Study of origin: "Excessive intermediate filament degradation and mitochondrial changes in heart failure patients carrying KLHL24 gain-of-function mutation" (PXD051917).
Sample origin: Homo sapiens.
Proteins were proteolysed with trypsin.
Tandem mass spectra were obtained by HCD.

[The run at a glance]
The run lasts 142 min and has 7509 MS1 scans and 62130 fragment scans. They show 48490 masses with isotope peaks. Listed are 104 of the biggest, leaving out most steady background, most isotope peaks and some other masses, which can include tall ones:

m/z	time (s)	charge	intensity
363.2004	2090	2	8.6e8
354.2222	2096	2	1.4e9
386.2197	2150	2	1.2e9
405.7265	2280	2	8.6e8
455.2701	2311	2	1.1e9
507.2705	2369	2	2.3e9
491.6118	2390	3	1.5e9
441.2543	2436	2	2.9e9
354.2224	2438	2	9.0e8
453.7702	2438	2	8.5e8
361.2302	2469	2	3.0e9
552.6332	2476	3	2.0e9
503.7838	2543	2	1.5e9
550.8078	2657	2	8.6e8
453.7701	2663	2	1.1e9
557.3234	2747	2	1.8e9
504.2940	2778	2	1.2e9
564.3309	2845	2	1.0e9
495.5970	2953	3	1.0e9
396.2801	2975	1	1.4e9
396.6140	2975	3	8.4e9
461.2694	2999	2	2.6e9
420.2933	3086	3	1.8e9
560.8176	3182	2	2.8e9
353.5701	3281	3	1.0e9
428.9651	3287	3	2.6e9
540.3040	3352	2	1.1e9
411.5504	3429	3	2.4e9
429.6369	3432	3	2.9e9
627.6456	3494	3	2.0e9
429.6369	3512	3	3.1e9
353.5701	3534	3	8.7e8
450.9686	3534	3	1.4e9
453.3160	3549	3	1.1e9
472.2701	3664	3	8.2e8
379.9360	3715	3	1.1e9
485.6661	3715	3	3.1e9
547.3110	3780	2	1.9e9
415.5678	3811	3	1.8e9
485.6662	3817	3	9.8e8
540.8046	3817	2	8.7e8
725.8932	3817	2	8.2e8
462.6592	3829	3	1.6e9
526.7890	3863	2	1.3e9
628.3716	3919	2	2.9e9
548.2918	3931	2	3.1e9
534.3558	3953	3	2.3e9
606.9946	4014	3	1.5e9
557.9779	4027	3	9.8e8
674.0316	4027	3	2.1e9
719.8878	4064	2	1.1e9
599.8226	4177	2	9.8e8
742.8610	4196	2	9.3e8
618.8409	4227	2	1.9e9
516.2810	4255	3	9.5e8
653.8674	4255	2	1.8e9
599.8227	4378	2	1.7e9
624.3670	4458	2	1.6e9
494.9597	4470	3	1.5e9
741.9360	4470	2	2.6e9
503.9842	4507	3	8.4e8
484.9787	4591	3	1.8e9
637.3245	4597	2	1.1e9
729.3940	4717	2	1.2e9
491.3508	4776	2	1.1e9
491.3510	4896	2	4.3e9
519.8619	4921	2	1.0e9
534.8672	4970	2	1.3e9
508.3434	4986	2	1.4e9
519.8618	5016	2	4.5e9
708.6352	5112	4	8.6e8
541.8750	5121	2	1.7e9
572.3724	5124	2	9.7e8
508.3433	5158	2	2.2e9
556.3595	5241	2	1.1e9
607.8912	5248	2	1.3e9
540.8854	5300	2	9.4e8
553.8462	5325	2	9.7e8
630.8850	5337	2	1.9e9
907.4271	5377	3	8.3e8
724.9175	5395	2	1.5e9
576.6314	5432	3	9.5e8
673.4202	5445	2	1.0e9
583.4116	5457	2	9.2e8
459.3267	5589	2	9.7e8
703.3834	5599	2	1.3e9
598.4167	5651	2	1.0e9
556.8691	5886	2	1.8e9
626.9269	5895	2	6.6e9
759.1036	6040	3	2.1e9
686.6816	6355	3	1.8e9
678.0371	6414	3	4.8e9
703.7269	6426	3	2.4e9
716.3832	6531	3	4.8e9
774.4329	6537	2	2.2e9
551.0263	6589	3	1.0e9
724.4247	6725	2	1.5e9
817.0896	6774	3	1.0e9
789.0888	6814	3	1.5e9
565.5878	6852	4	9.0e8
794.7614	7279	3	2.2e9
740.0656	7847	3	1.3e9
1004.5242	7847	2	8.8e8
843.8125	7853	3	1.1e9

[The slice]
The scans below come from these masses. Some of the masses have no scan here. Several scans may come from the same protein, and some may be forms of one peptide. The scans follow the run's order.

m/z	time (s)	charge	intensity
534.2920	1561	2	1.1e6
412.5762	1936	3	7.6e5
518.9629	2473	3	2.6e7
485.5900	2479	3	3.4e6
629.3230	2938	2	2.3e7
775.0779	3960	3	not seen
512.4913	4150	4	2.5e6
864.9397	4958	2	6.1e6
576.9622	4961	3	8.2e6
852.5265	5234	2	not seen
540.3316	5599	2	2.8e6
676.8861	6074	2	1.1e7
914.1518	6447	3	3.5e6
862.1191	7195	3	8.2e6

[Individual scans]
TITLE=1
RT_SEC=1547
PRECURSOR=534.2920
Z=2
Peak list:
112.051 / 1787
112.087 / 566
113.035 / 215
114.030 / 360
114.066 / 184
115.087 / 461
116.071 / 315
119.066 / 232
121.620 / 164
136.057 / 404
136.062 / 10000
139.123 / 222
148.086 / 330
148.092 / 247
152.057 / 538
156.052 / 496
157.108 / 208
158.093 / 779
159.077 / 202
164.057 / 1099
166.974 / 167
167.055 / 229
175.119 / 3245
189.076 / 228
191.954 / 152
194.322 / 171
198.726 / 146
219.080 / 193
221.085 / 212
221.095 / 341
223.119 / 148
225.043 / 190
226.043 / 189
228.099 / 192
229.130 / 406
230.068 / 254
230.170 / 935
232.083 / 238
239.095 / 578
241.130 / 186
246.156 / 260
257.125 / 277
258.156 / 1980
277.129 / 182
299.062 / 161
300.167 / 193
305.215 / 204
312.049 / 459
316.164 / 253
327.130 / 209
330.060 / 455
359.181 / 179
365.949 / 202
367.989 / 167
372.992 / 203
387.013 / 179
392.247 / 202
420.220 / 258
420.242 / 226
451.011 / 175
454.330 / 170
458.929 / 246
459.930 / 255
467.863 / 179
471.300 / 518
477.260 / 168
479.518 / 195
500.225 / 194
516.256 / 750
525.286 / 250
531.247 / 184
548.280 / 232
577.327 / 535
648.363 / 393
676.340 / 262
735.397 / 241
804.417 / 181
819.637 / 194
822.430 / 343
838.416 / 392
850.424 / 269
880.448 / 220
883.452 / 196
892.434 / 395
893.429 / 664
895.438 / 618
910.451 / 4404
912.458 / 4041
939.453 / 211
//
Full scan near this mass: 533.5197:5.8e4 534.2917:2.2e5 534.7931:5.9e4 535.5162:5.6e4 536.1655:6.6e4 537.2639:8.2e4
Top candidate: (tmtpro)-SQGASSAR [0.99]
Source protein: Thrombospondin type-1 domain-containing protein 4 (THSD4, Q6ZMP0)
Peaks accounted for:
y1: 175.119
y2: 246.156
y4: 420.220
y6: 548.280
y7: 676.340
b1: 392.247
b3: 577.327
b4: 648.363
b5: 735.397
b6: 822.430
y1-18: 157.108
y1-17: 158.093
y2-17: 229.130
y3-17: 316.164
y6-17: 531.247
b6-18: 804.417
prec-18^2: 525.286
R-17 immonium: 112.087
whole tag: 305.215

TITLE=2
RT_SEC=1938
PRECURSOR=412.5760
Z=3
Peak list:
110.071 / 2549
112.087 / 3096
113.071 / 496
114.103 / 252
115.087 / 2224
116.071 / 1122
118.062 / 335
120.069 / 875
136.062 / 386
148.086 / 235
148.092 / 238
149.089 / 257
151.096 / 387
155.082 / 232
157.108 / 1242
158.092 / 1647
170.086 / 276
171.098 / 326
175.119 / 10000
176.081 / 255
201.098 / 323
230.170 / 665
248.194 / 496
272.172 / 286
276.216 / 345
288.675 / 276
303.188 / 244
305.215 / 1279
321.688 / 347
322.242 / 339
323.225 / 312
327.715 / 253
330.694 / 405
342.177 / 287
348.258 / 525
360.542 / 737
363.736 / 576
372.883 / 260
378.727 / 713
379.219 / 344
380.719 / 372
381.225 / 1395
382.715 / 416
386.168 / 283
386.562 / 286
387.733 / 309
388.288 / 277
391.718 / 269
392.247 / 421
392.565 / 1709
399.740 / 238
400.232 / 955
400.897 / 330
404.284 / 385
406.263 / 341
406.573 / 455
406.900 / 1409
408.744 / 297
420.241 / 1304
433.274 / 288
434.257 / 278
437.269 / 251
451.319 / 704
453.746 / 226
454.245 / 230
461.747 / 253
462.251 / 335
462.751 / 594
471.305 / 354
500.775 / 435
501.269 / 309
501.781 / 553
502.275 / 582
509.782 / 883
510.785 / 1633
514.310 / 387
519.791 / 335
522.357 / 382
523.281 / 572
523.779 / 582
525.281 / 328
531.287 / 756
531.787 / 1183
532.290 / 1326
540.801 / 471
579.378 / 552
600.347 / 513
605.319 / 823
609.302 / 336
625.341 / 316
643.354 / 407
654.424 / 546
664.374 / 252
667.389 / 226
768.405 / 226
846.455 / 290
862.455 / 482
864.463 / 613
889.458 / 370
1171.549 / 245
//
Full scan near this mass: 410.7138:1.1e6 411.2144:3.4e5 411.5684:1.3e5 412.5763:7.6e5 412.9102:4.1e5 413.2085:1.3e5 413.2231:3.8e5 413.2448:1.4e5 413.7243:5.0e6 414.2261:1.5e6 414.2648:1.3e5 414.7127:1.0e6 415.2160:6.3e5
Top candidate: unknown

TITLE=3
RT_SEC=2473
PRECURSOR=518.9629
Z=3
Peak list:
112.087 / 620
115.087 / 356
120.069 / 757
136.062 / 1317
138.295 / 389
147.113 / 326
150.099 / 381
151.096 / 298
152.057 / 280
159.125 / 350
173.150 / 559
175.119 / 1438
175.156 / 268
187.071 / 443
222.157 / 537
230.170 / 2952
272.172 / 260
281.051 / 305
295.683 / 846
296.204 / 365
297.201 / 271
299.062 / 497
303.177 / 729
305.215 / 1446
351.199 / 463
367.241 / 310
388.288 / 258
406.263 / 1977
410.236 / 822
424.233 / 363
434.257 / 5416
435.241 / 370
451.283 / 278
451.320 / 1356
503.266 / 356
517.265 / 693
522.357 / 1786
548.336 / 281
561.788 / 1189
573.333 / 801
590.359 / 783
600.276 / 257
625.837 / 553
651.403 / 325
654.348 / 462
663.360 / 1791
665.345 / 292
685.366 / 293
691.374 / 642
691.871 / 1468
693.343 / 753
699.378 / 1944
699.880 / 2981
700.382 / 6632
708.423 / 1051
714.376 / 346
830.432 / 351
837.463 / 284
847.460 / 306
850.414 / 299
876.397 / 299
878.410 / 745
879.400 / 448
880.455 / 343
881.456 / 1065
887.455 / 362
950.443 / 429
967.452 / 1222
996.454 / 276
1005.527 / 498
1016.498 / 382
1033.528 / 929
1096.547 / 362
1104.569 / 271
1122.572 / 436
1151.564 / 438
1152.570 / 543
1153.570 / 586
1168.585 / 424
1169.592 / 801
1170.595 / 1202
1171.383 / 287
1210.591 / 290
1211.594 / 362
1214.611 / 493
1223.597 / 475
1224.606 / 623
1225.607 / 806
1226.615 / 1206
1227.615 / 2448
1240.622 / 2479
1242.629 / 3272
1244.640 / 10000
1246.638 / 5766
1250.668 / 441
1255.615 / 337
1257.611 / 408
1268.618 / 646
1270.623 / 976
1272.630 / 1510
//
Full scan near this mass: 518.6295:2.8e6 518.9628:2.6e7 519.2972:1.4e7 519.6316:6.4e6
Top candidate: (tmtpro)-ERQEGEAK(tmtpro) [0.99]
Source protein: DNA repair protein RAD50 (RAD50, Q92878)
Peaks accounted for:
y1: 451.320
y2: 522.357
y3: 651.403
y4: 708.423
y5: 837.463
b1: 434.257
b2: 590.359
b2^2: 295.683
b4: 847.460
b4^2: 424.233
b6: 1033.528
b6^2: 517.265
b7: 1104.569
b2-17: 573.333
b3-17^2: 351.199
b4-17: 830.432
b5-17: 887.455
b6-17: 1016.498
a1: 406.263
a6: 1005.527
R-17 immonium: 112.087
whole tag: 305.215

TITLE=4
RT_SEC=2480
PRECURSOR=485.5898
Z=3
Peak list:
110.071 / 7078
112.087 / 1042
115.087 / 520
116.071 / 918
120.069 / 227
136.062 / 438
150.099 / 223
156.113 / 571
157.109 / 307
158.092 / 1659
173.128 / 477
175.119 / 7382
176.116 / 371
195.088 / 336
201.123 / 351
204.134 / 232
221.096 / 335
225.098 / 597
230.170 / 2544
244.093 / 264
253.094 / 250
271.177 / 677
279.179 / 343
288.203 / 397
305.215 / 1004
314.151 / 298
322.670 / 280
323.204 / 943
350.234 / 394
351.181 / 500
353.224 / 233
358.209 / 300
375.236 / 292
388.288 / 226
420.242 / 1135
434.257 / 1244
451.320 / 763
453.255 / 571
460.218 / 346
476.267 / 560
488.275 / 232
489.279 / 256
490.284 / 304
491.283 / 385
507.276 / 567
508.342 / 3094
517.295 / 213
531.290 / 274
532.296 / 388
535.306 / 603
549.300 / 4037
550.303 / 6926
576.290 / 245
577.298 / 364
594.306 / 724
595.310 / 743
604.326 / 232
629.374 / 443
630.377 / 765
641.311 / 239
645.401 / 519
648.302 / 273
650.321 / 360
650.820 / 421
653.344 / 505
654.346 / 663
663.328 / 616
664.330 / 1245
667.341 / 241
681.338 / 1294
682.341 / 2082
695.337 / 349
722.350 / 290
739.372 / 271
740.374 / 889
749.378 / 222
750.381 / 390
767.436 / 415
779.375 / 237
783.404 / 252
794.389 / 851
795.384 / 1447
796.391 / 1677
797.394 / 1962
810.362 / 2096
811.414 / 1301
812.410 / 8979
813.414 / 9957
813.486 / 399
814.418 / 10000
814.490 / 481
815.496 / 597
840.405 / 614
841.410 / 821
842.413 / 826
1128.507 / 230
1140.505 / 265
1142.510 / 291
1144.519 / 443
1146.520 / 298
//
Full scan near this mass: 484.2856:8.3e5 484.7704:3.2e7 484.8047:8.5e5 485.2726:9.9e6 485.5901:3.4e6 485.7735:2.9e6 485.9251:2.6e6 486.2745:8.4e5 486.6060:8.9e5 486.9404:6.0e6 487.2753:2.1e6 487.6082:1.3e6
Top candidate: (tmtpro)-ETC(cam)DHGK(tmtpro) [0.99]
Source protein: Actin filament-associated protein 1-like 1 (AFAP1L1, Q8TED9)
Peaks accounted for:
y1: 451.320
y2: 508.342
y3: 645.401
y3^2: 323.204
b1: 434.257
b2: 535.306
b3: 695.337
b4: 810.362
b2-18: 517.295
a3: 667.341
H immonium: 110.071
whole tag: 305.215

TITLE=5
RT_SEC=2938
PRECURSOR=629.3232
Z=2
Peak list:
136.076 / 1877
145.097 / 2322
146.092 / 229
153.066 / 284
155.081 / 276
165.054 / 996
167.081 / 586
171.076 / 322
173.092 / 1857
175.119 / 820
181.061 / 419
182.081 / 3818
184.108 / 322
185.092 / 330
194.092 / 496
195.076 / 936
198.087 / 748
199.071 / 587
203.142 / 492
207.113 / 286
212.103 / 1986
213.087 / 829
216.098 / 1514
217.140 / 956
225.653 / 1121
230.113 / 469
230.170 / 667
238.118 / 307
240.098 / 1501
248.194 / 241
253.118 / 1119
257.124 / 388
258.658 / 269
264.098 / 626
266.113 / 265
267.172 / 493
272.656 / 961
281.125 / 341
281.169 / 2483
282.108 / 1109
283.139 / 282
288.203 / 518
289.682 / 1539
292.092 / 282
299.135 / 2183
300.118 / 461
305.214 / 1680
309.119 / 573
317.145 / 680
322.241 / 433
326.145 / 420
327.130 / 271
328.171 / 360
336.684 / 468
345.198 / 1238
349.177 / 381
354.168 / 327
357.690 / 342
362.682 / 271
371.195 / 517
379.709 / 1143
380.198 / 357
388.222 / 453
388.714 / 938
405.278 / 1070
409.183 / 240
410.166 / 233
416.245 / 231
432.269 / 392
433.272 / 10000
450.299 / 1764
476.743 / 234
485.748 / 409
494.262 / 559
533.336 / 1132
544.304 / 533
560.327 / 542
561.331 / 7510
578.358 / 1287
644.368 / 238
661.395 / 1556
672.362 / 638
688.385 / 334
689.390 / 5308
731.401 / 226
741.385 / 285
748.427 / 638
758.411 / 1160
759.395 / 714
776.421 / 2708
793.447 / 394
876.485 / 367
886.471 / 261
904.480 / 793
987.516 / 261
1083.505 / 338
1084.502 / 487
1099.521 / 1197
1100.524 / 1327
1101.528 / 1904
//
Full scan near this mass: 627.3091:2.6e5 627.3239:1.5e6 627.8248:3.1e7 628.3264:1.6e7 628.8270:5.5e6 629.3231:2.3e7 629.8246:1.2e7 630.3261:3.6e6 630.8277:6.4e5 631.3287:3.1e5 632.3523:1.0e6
Top candidate: (tmtpro)-QQQSQTAY [0.99]
Source protein: Eukaryotic translation initiation factor 3 subunit C-like protein (EIF3CL, B5ME19) (or a close relative)
Peaks accounted for:
y1: 182.081
y2: 253.118
y3: 354.168
b1: 433.272
b2: 561.331
b3: 689.390
b4: 776.421
b5: 904.480
b2-17: 544.304
b3-17: 672.362
b4-18: 758.411
b4-17: 759.395
b5-18: 886.471
b6-18: 987.516
a1: 405.278
a2: 533.336
a3: 661.395
a4: 748.427
a5: 876.485
TA-28 internal: 145.097
TA-18 internal: 155.081
TA internal: 173.092
QS-18 internal: 198.087
QT-18 internal: 212.103
QS internal: 216.098
QT internal: 230.113
QQ internal: 257.124
SQT-18 internal: 299.135
SQT internal: 317.145
Y immonium: 136.076
whole tag: 305.214

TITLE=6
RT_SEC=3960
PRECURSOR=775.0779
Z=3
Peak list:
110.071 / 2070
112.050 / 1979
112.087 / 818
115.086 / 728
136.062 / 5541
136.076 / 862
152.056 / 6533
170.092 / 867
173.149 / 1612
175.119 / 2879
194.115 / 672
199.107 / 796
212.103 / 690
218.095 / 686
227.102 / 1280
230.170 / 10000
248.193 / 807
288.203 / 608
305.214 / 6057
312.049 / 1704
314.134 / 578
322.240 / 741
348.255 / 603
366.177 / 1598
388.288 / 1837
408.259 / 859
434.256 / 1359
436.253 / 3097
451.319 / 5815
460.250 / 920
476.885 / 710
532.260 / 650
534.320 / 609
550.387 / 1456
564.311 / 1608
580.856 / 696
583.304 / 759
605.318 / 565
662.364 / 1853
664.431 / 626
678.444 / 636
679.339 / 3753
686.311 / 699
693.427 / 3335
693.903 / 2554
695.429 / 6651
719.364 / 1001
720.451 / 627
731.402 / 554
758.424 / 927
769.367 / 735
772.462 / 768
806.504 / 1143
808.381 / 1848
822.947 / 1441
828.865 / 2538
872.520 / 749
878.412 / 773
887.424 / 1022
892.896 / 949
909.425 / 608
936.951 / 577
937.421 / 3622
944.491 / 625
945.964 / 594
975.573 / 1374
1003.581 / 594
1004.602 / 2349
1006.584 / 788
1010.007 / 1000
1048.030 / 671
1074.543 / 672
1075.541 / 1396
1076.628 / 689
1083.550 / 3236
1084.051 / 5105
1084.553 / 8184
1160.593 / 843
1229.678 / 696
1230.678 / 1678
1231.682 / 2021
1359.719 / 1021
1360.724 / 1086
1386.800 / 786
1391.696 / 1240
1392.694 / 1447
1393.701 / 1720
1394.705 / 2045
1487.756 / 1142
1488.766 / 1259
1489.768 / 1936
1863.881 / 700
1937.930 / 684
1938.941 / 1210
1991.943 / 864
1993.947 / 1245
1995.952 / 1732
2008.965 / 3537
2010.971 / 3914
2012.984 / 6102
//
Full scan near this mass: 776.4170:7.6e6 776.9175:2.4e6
Top candidate: (tmtpro)-MQDEEPERPTGAQVK(tmtpro) [0.99]
Source protein: Actin filament-associated protein 1-like 1 (AFAP1L1, Q8TED9)
Peaks accounted for:
y1: 451.319
y2: 550.387
y3: 678.444
y5: 806.504
y7: 1004.602
y8^2: 580.856
y10: 1386.800
y10^2: 693.903
y11^2: 758.424
y12^2: 822.947
y14^2: 944.491
b1: 436.253
b2: 564.311
b3: 679.339
b4: 808.381
b5: 937.421
b13^2: 887.424
b14^2: 936.951
b13-18^2: 878.412
a1: 408.259
a5: 909.425
R-17 immonium: 112.087
whole tag: 305.214

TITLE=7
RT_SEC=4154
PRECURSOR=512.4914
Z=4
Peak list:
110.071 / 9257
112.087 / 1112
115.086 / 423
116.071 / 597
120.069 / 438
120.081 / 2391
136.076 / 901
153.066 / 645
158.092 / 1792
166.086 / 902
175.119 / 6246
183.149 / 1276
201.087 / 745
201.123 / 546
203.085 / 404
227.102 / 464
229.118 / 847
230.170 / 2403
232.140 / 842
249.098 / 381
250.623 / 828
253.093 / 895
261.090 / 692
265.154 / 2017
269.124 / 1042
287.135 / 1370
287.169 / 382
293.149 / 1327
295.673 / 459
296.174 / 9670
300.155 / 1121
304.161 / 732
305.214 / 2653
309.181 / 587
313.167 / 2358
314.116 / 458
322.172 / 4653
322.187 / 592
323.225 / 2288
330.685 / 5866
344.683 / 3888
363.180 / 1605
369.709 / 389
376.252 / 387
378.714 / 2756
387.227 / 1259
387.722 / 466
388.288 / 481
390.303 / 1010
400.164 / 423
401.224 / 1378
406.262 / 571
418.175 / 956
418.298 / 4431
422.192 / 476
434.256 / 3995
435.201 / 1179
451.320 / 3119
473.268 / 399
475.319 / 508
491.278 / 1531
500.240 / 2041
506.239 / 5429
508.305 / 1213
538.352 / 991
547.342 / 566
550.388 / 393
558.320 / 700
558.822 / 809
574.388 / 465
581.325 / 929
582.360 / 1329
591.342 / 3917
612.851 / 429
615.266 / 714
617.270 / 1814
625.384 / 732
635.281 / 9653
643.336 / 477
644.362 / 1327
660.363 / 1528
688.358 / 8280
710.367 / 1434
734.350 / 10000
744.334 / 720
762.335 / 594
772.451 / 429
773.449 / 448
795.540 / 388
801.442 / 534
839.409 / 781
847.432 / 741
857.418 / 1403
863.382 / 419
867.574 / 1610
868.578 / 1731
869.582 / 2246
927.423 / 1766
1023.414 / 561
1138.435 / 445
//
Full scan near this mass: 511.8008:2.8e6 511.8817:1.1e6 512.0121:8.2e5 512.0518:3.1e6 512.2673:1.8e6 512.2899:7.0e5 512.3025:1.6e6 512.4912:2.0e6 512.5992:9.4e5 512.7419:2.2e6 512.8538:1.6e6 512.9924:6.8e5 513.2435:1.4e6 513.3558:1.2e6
Top candidate: (tmtpro)-LPEQHDC(cam)TFDHMGR [0.99]
Source protein: AN1-type zinc finger protein 3 (ZFAND3, Q9H8U3)
Peaks accounted for:
y1: 175.119
y2: 232.140
y3: 363.180
y4: 500.240
y4^2: 250.623
y5: 615.266
y6: 762.335
y7: 863.382
y8: 1023.414
y9: 1138.435
b1: 418.298
b4: 772.451
y1-17: 158.092
a1: 390.303
H immonium: 110.071
R-17 immonium: 112.087
F immonium: 120.081
whole tag: 305.214

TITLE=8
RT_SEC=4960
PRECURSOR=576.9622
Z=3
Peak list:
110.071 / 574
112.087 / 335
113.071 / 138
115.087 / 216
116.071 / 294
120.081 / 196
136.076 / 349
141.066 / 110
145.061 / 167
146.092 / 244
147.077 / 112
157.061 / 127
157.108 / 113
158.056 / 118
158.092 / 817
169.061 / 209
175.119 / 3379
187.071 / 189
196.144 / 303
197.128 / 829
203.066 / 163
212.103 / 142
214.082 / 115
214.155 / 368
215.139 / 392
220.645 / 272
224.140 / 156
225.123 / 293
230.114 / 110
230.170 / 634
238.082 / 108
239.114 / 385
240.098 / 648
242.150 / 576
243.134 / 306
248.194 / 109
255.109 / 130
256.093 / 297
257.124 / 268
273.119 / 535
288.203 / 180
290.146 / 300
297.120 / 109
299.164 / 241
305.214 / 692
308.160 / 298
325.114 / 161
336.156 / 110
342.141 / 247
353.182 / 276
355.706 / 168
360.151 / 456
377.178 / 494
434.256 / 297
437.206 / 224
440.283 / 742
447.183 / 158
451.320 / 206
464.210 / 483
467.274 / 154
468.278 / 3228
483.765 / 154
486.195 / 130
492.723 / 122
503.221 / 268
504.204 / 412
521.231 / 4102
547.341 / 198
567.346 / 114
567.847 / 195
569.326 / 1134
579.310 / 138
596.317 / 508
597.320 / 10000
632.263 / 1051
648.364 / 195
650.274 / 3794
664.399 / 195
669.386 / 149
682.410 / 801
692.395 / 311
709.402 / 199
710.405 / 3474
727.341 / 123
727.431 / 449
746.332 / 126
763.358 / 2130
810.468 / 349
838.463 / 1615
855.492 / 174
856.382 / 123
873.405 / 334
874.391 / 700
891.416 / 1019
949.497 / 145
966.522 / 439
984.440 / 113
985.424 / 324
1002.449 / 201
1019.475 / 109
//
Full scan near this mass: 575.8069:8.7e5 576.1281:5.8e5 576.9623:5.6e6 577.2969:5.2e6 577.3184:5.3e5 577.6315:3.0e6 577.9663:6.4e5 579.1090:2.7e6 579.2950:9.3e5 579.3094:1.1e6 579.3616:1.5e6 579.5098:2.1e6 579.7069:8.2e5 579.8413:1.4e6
Top candidate: (tmtpro)-YELQQLEGSSDR [0.99]
Source protein: DNA repair protein RAD50 (RAD50, Q92878)
Peaks accounted for:
y1: 175.119
y2: 290.146
y3: 377.178
y4: 464.210
y5: 521.231
y6: 650.274
y7: 763.358
y8: 891.416
y9: 1019.475
b1: 468.278
b2: 597.320
b3: 710.405
b4: 838.463
b5: 966.522
y1-18: 157.108
y1-17: 158.092
y2-17: 273.119
y3-17: 360.151
y4-17: 447.183
y5-18: 503.221
y5-17: 504.204
y6-18: 632.263
y7-17: 746.332
y8-18: 873.405
y8-17: 874.391
y8-18^2: 437.206
y9-17: 1002.449
b2-18: 579.310
b3-18: 692.395
b5-17: 949.497
a1: 440.283
a2: 569.326
a3: 682.410
a4: 810.468
GS internal: 145.061
EG-18 internal: 169.061
EG internal: 187.071
SD internal: 203.066
LQ-28 internal: 214.155
EL-28 internal: 215.139
EL-18 internal: 225.123
LQ internal: 242.150
EL internal: 243.134
QQ internal: 257.124
R-17 immonium: 112.087
Y immonium: 136.076
whole tag: 305.214

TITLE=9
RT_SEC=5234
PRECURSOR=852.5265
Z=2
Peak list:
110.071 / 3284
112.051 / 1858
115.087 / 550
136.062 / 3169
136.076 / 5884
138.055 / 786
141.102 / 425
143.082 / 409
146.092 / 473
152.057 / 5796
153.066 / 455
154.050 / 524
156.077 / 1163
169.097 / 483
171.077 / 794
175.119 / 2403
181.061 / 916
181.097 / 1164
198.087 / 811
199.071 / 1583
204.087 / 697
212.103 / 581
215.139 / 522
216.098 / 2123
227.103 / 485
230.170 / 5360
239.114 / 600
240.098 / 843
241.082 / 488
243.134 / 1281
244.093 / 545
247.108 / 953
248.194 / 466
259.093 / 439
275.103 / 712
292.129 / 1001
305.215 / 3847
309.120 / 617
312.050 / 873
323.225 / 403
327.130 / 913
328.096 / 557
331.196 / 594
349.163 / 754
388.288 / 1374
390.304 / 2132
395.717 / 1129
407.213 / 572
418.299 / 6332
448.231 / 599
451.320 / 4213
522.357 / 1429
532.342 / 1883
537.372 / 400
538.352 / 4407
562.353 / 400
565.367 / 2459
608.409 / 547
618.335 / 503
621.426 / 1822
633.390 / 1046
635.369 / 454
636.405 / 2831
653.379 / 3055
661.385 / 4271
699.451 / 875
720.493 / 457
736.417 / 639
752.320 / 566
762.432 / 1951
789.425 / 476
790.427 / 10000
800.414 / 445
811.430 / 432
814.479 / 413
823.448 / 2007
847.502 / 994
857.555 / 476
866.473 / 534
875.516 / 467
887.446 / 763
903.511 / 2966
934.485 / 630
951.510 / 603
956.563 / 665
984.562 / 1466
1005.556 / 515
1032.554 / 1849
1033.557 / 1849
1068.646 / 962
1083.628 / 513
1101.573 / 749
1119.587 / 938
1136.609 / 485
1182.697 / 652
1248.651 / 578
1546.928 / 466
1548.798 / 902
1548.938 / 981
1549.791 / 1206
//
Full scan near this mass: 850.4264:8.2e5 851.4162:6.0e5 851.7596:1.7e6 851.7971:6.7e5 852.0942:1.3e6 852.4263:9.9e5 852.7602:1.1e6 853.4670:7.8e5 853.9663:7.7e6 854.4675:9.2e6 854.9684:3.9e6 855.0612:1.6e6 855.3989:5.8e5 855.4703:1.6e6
Top candidate: (tmtpro)-IFAPNHVVAK(tmtpro) [0.99]
Source protein: Large ribosomal subunit protein eL20 (RPL18A, Q02543)
Peaks accounted for:
y1: 451.320
y2: 522.357
y3: 621.426
y4: 720.493
y5: 857.555
y7: 1068.646
b1: 418.299
b2: 565.367
b3: 636.405
b5: 847.502
b6: 984.562
b7: 1083.628
b8: 1182.697
y9-17^2: 635.369
a1: 390.304
a2: 537.372
a3: 608.409
a6: 956.563
PNH internal: 349.163
PNHV internal: 448.231
PNHVVA internal: 618.335
H immonium: 110.071
whole tag: 305.215

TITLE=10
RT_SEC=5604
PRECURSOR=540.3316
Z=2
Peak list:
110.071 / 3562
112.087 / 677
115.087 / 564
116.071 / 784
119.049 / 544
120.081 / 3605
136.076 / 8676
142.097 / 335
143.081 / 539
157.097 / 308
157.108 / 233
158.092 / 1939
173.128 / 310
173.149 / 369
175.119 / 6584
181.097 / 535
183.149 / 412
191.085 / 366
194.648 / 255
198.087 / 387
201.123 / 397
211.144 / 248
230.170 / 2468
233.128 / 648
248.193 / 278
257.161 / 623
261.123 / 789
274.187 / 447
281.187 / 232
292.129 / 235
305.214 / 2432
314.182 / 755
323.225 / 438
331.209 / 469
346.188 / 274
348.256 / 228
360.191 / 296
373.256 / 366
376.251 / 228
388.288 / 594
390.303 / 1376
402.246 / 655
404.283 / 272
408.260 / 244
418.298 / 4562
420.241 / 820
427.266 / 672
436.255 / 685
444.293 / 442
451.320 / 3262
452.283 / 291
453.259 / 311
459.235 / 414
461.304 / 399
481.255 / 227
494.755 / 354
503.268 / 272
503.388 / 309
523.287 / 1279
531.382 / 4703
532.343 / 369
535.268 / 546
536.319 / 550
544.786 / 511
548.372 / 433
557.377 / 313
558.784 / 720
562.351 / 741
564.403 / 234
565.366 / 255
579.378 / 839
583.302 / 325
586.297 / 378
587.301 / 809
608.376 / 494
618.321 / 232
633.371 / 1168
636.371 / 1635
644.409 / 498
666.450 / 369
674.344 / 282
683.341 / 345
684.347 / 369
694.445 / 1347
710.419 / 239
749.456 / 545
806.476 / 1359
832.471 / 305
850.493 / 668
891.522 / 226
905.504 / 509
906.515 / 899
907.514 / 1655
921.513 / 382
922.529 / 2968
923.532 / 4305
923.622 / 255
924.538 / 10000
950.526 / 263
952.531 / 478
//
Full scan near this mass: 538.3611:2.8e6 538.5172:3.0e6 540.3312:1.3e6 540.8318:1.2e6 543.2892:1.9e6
Top candidate: (tmtpro)-MSILGVR [0.99]
Source protein: DNA repair protein RAD50 (RAD50, Q92878)
Peaks accounted for:
y1: 175.119
y2: 274.187
y3: 331.209
y4: 444.293
y5: 557.377
y6: 644.409
b1: 436.255
b2: 523.287
b3: 636.371
b4: 749.456
b5: 806.476
y1-18: 157.108
y1-17: 158.092
y2-17: 257.161
y3-17: 314.182
y4-17: 427.266
a1: 408.260
a3: 608.376
R-17 immonium: 112.087
whole tag: 305.214

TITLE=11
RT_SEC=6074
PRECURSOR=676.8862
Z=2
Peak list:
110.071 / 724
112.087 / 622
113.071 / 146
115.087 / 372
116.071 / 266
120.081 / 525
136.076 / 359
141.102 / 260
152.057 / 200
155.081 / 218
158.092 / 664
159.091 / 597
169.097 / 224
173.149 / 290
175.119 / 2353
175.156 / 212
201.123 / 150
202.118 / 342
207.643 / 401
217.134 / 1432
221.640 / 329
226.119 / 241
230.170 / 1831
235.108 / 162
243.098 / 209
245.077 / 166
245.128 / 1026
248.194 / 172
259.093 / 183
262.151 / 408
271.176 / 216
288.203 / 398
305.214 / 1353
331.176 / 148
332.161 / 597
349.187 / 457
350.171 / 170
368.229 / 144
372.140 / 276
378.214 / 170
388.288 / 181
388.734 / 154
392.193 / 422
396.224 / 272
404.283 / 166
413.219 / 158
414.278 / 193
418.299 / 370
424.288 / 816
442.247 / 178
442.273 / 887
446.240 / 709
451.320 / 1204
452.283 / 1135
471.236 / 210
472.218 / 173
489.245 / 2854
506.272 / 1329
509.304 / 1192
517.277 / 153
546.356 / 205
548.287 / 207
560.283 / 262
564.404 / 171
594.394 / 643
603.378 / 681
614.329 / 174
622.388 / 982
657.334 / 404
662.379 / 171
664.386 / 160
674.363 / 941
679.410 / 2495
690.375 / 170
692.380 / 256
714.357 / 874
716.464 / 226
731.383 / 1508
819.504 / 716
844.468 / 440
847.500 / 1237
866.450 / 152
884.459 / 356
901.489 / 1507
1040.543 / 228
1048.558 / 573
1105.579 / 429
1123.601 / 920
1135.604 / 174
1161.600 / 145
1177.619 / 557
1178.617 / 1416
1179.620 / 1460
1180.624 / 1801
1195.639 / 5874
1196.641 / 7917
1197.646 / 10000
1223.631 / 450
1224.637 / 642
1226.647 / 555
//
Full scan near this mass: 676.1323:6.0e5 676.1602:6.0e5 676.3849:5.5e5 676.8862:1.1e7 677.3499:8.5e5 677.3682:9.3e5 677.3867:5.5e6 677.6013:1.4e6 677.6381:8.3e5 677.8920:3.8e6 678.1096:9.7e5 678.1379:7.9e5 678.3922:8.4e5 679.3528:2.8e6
Top candidate: (tmtpro)-FGLGPAPFSR [0.99]
Source protein: Acyl-coenzyme A diphosphatase NUDT19 (NUDT19, A8MXV4)
Peaks accounted for:
y1: 175.119
y2: 262.151
y4: 506.272
y6: 674.363
y7: 731.383
y8: 844.468
y9: 901.489
b1: 452.283
b2: 509.304
b3: 622.388
b4: 679.410
b6: 847.500
y1-17: 158.092
y3-17: 392.193
y4-17: 489.245
y5-17: 560.283
y6-17: 657.334
y7-17: 714.357
y9-17: 884.459
y9-18^2: 442.247
a1: 424.288
a3: 594.394
a6: 819.504
GPA internal: 226.119
PFS internal: 332.161
PAPF internal: 413.219
R-17 immonium: 112.087
F immonium: 120.081
whole tag: 305.214

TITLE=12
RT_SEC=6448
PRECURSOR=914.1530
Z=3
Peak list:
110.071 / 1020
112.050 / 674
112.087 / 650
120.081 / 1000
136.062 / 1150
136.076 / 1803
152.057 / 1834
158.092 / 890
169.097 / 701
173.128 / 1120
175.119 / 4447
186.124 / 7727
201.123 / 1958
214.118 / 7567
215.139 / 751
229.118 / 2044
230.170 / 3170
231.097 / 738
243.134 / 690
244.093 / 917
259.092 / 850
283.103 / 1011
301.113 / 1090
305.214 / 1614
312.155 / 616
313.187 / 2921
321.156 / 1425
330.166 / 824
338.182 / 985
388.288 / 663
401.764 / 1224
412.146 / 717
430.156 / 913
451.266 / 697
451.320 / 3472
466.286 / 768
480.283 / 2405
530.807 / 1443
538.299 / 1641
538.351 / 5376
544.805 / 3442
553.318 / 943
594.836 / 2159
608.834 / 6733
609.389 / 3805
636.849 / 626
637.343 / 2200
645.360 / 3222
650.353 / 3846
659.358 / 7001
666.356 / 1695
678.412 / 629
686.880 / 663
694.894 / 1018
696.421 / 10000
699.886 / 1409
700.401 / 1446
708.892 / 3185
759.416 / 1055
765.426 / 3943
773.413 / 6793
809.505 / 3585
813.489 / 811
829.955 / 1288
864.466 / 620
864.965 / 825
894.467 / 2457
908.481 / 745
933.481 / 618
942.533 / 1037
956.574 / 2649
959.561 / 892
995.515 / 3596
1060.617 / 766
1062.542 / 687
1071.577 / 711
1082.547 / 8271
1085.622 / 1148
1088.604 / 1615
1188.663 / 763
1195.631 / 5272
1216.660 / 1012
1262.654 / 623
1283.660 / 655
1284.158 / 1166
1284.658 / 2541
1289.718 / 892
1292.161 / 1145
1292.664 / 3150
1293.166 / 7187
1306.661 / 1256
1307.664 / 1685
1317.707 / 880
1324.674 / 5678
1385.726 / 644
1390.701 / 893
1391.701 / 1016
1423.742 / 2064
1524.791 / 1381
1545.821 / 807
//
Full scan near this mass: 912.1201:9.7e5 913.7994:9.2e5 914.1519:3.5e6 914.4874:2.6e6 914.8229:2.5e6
Top candidate: (tmtpro)-RQQLEEQTVELSTEVQSLYR [0.99]
Source protein: DNA repair protein RAD50 (RAD50, Q92878)
Peaks accounted for:
y1: 175.119
y2: 338.182
y3: 451.266
y4: 538.299
y5: 666.356
y6: 765.426
y7: 894.467
y8: 995.515
y9: 1082.547
y10: 1195.631
y11: 1324.674
y12: 1423.742
y13: 1524.791
b5: 959.561
b5^2: 480.283
b6: 1088.604
b6^2: 544.805
b7: 1216.660
b7^2: 608.834
b8: 1317.707
b8^2: 659.358
b9^2: 708.892
b10: 1545.821
b10^2: 773.413
b11^2: 829.955
b19^2: 1283.660
y1-17: 158.092
y2-17: 321.156
y11-18: 1306.661
b3-17: 700.401
b4-17: 813.489
b5-17: 942.533
b6-17: 1071.577
b8-18^2: 650.353
b9-18^2: 699.886
b12-18^2: 864.466
b12-17^2: 864.965
a7: 1188.663
a8: 1289.718
prec-17^3: 908.481
TV-28 internal: 173.128
TV internal: 201.123
LE-28 internal: 215.139
VE internal: 229.118
TE internal: 231.097
LE internal: 243.134
EE internal: 259.092
TVE-18 internal: 312.155
TVE internal: 330.166
R-17 immonium: 112.087
Y immonium: 136.076
whole tag: 305.214
b19^2 isotope: 1284.158
b19^2 2nd isotope: 1284.658
y11-18 isotope: 1307.664

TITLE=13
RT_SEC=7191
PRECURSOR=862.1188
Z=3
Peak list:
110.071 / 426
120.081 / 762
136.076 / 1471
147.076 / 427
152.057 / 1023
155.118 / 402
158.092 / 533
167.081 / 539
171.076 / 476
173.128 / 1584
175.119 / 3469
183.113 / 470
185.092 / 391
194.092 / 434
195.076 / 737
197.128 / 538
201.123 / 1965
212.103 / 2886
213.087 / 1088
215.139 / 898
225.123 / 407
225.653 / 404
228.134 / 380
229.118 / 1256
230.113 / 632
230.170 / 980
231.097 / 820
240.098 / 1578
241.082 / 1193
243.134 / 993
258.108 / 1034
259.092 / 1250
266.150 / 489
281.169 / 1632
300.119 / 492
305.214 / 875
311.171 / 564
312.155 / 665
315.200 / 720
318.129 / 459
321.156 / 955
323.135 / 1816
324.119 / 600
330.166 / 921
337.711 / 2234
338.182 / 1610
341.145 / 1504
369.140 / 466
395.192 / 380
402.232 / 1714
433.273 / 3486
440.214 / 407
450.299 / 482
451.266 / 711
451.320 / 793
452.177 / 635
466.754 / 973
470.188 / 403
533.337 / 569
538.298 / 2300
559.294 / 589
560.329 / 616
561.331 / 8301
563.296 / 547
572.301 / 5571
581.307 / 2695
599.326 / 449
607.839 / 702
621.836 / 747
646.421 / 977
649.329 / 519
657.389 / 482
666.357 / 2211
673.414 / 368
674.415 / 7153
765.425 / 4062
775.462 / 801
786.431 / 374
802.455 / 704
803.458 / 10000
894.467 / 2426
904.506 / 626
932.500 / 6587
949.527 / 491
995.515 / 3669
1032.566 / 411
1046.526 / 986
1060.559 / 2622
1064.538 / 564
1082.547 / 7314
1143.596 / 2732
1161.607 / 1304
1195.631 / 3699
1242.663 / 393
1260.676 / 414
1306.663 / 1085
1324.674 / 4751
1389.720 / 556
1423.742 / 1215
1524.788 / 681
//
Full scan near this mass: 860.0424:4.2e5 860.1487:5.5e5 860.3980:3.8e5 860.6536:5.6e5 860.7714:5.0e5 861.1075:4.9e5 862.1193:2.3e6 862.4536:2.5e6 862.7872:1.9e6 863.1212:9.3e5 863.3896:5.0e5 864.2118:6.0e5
Compared with scan 12, the neutral mass is about 156.10 Da lighter. The peaks in common include that scan's y6, y7, y8, y9, y10, y11, y12 and y13. Moved by the same mass: scan 12's b5 to 803.458 (b4 here), b6 to 932.500 (b5 here), b7 to 1060.559 (b6 here), b8 to 1161.607 (b7 here), b10 to 1389.720 (b9 here).
Top candidate: (tmtpro)-QQLEEQTVELSTEVQSLYR [0.99]
Source protein: DNA repair protein RAD50 (RAD50, Q92878)
Peaks accounted for:
y1: 175.119
y2: 338.182
y3: 451.266
y4: 538.298
y5: 666.357
y6: 765.425
y7: 894.467
y8: 995.515
y9: 1082.547
y10: 1195.631
y11: 1324.674
y12: 1423.742
y13: 1524.788
b1: 433.273
b2: 561.331
b3: 674.415
b4: 803.458
b5: 932.500
b6: 1060.559
b7: 1161.607
b8: 1260.676
b9: 1389.720
y1-17: 158.092
y2-17: 321.156
y5-17: 649.329
y9-18: 1064.538
y11-18: 1306.663
b3-17: 657.389
b4-17: 786.431
b7-18: 1143.596
b8-18: 1242.663
a2: 533.337
a3: 646.421
a4: 775.462
a5: 904.506
a6: 1032.566
TV-28 internal: 173.128
TV-18 internal: 183.113
TV internal: 201.123
QT-18 internal: 212.103
TE-18 internal: 213.087
LE-28 internal: 215.139
LE-18 internal: 225.123
VQ internal: 228.134
VE internal: 229.118
QT internal: 230.113
TE internal: 231.097
EQ-18 internal: 240.098
EE-18 internal: 241.082
LE internal: 243.134
EQ internal: 258.108
EE internal: 259.092
STE-18 internal: 300.119
TVE-18 internal: 312.155
STE internal: 318.129
TVE internal: 330.166
Y immonium: 136.076
whole tag: 305.214

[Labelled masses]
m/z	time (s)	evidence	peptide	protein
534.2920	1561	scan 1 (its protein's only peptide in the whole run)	(tmtpro)-SQGASSAR	THSD4 (rests on one peptide)
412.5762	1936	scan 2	no label	-
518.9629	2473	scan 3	(tmtpro)-ERQEGEAK(tmtpro)	RAD50
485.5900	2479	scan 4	(tmtpro)-ETC(cam)DHGK(tmtpro)	AFAP1L1
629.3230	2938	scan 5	(tmtpro)-QQQSQTAY	EIF3CL (or a close relative)
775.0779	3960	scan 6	(tmtpro)-MQDEEPERPTGAQVK(tmtpro)	AFAP1L1
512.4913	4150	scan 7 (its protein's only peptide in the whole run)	(tmtpro)-LPEQHDC(cam)TFDHMGR	ZFAND3 (rests on one peptide)
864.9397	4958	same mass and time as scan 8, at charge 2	(tmtpro)-YELQQLEGSSDR	RAD50
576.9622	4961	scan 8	(tmtpro)-YELQQLEGSSDR	RAD50
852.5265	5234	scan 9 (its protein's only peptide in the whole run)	(tmtpro)-IFAPNHVVAK(tmtpro)	RPL18A (rests on one peptide)
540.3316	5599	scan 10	(tmtpro)-MSILGVR	RAD50
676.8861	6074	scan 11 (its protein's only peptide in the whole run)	(tmtpro)-FGLGPAPFSR	NUDT19 (rests on one peptide)
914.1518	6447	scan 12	(tmtpro)-RQQLEEQTVELSTEVQSLYR	RAD50
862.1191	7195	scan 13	(tmtpro)-QQLEEQTVELSTEVQSLYR	RAD50

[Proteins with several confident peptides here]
- Scans 3, 8, 10, 12 and 13: 5 peptides of DNA repair protein RAD50 (RAD50, Q92878). These scans cover residues 7-13, 402-409, 462-473 and 884-903 of its 1312 residues.
- Scans 4 and 6: 2 peptides of Actin filament-associated protein 1-like 1 (AFAP1L1, Q8TED9). These scans cover residues 367-373 and 565-579 of its 768 residues.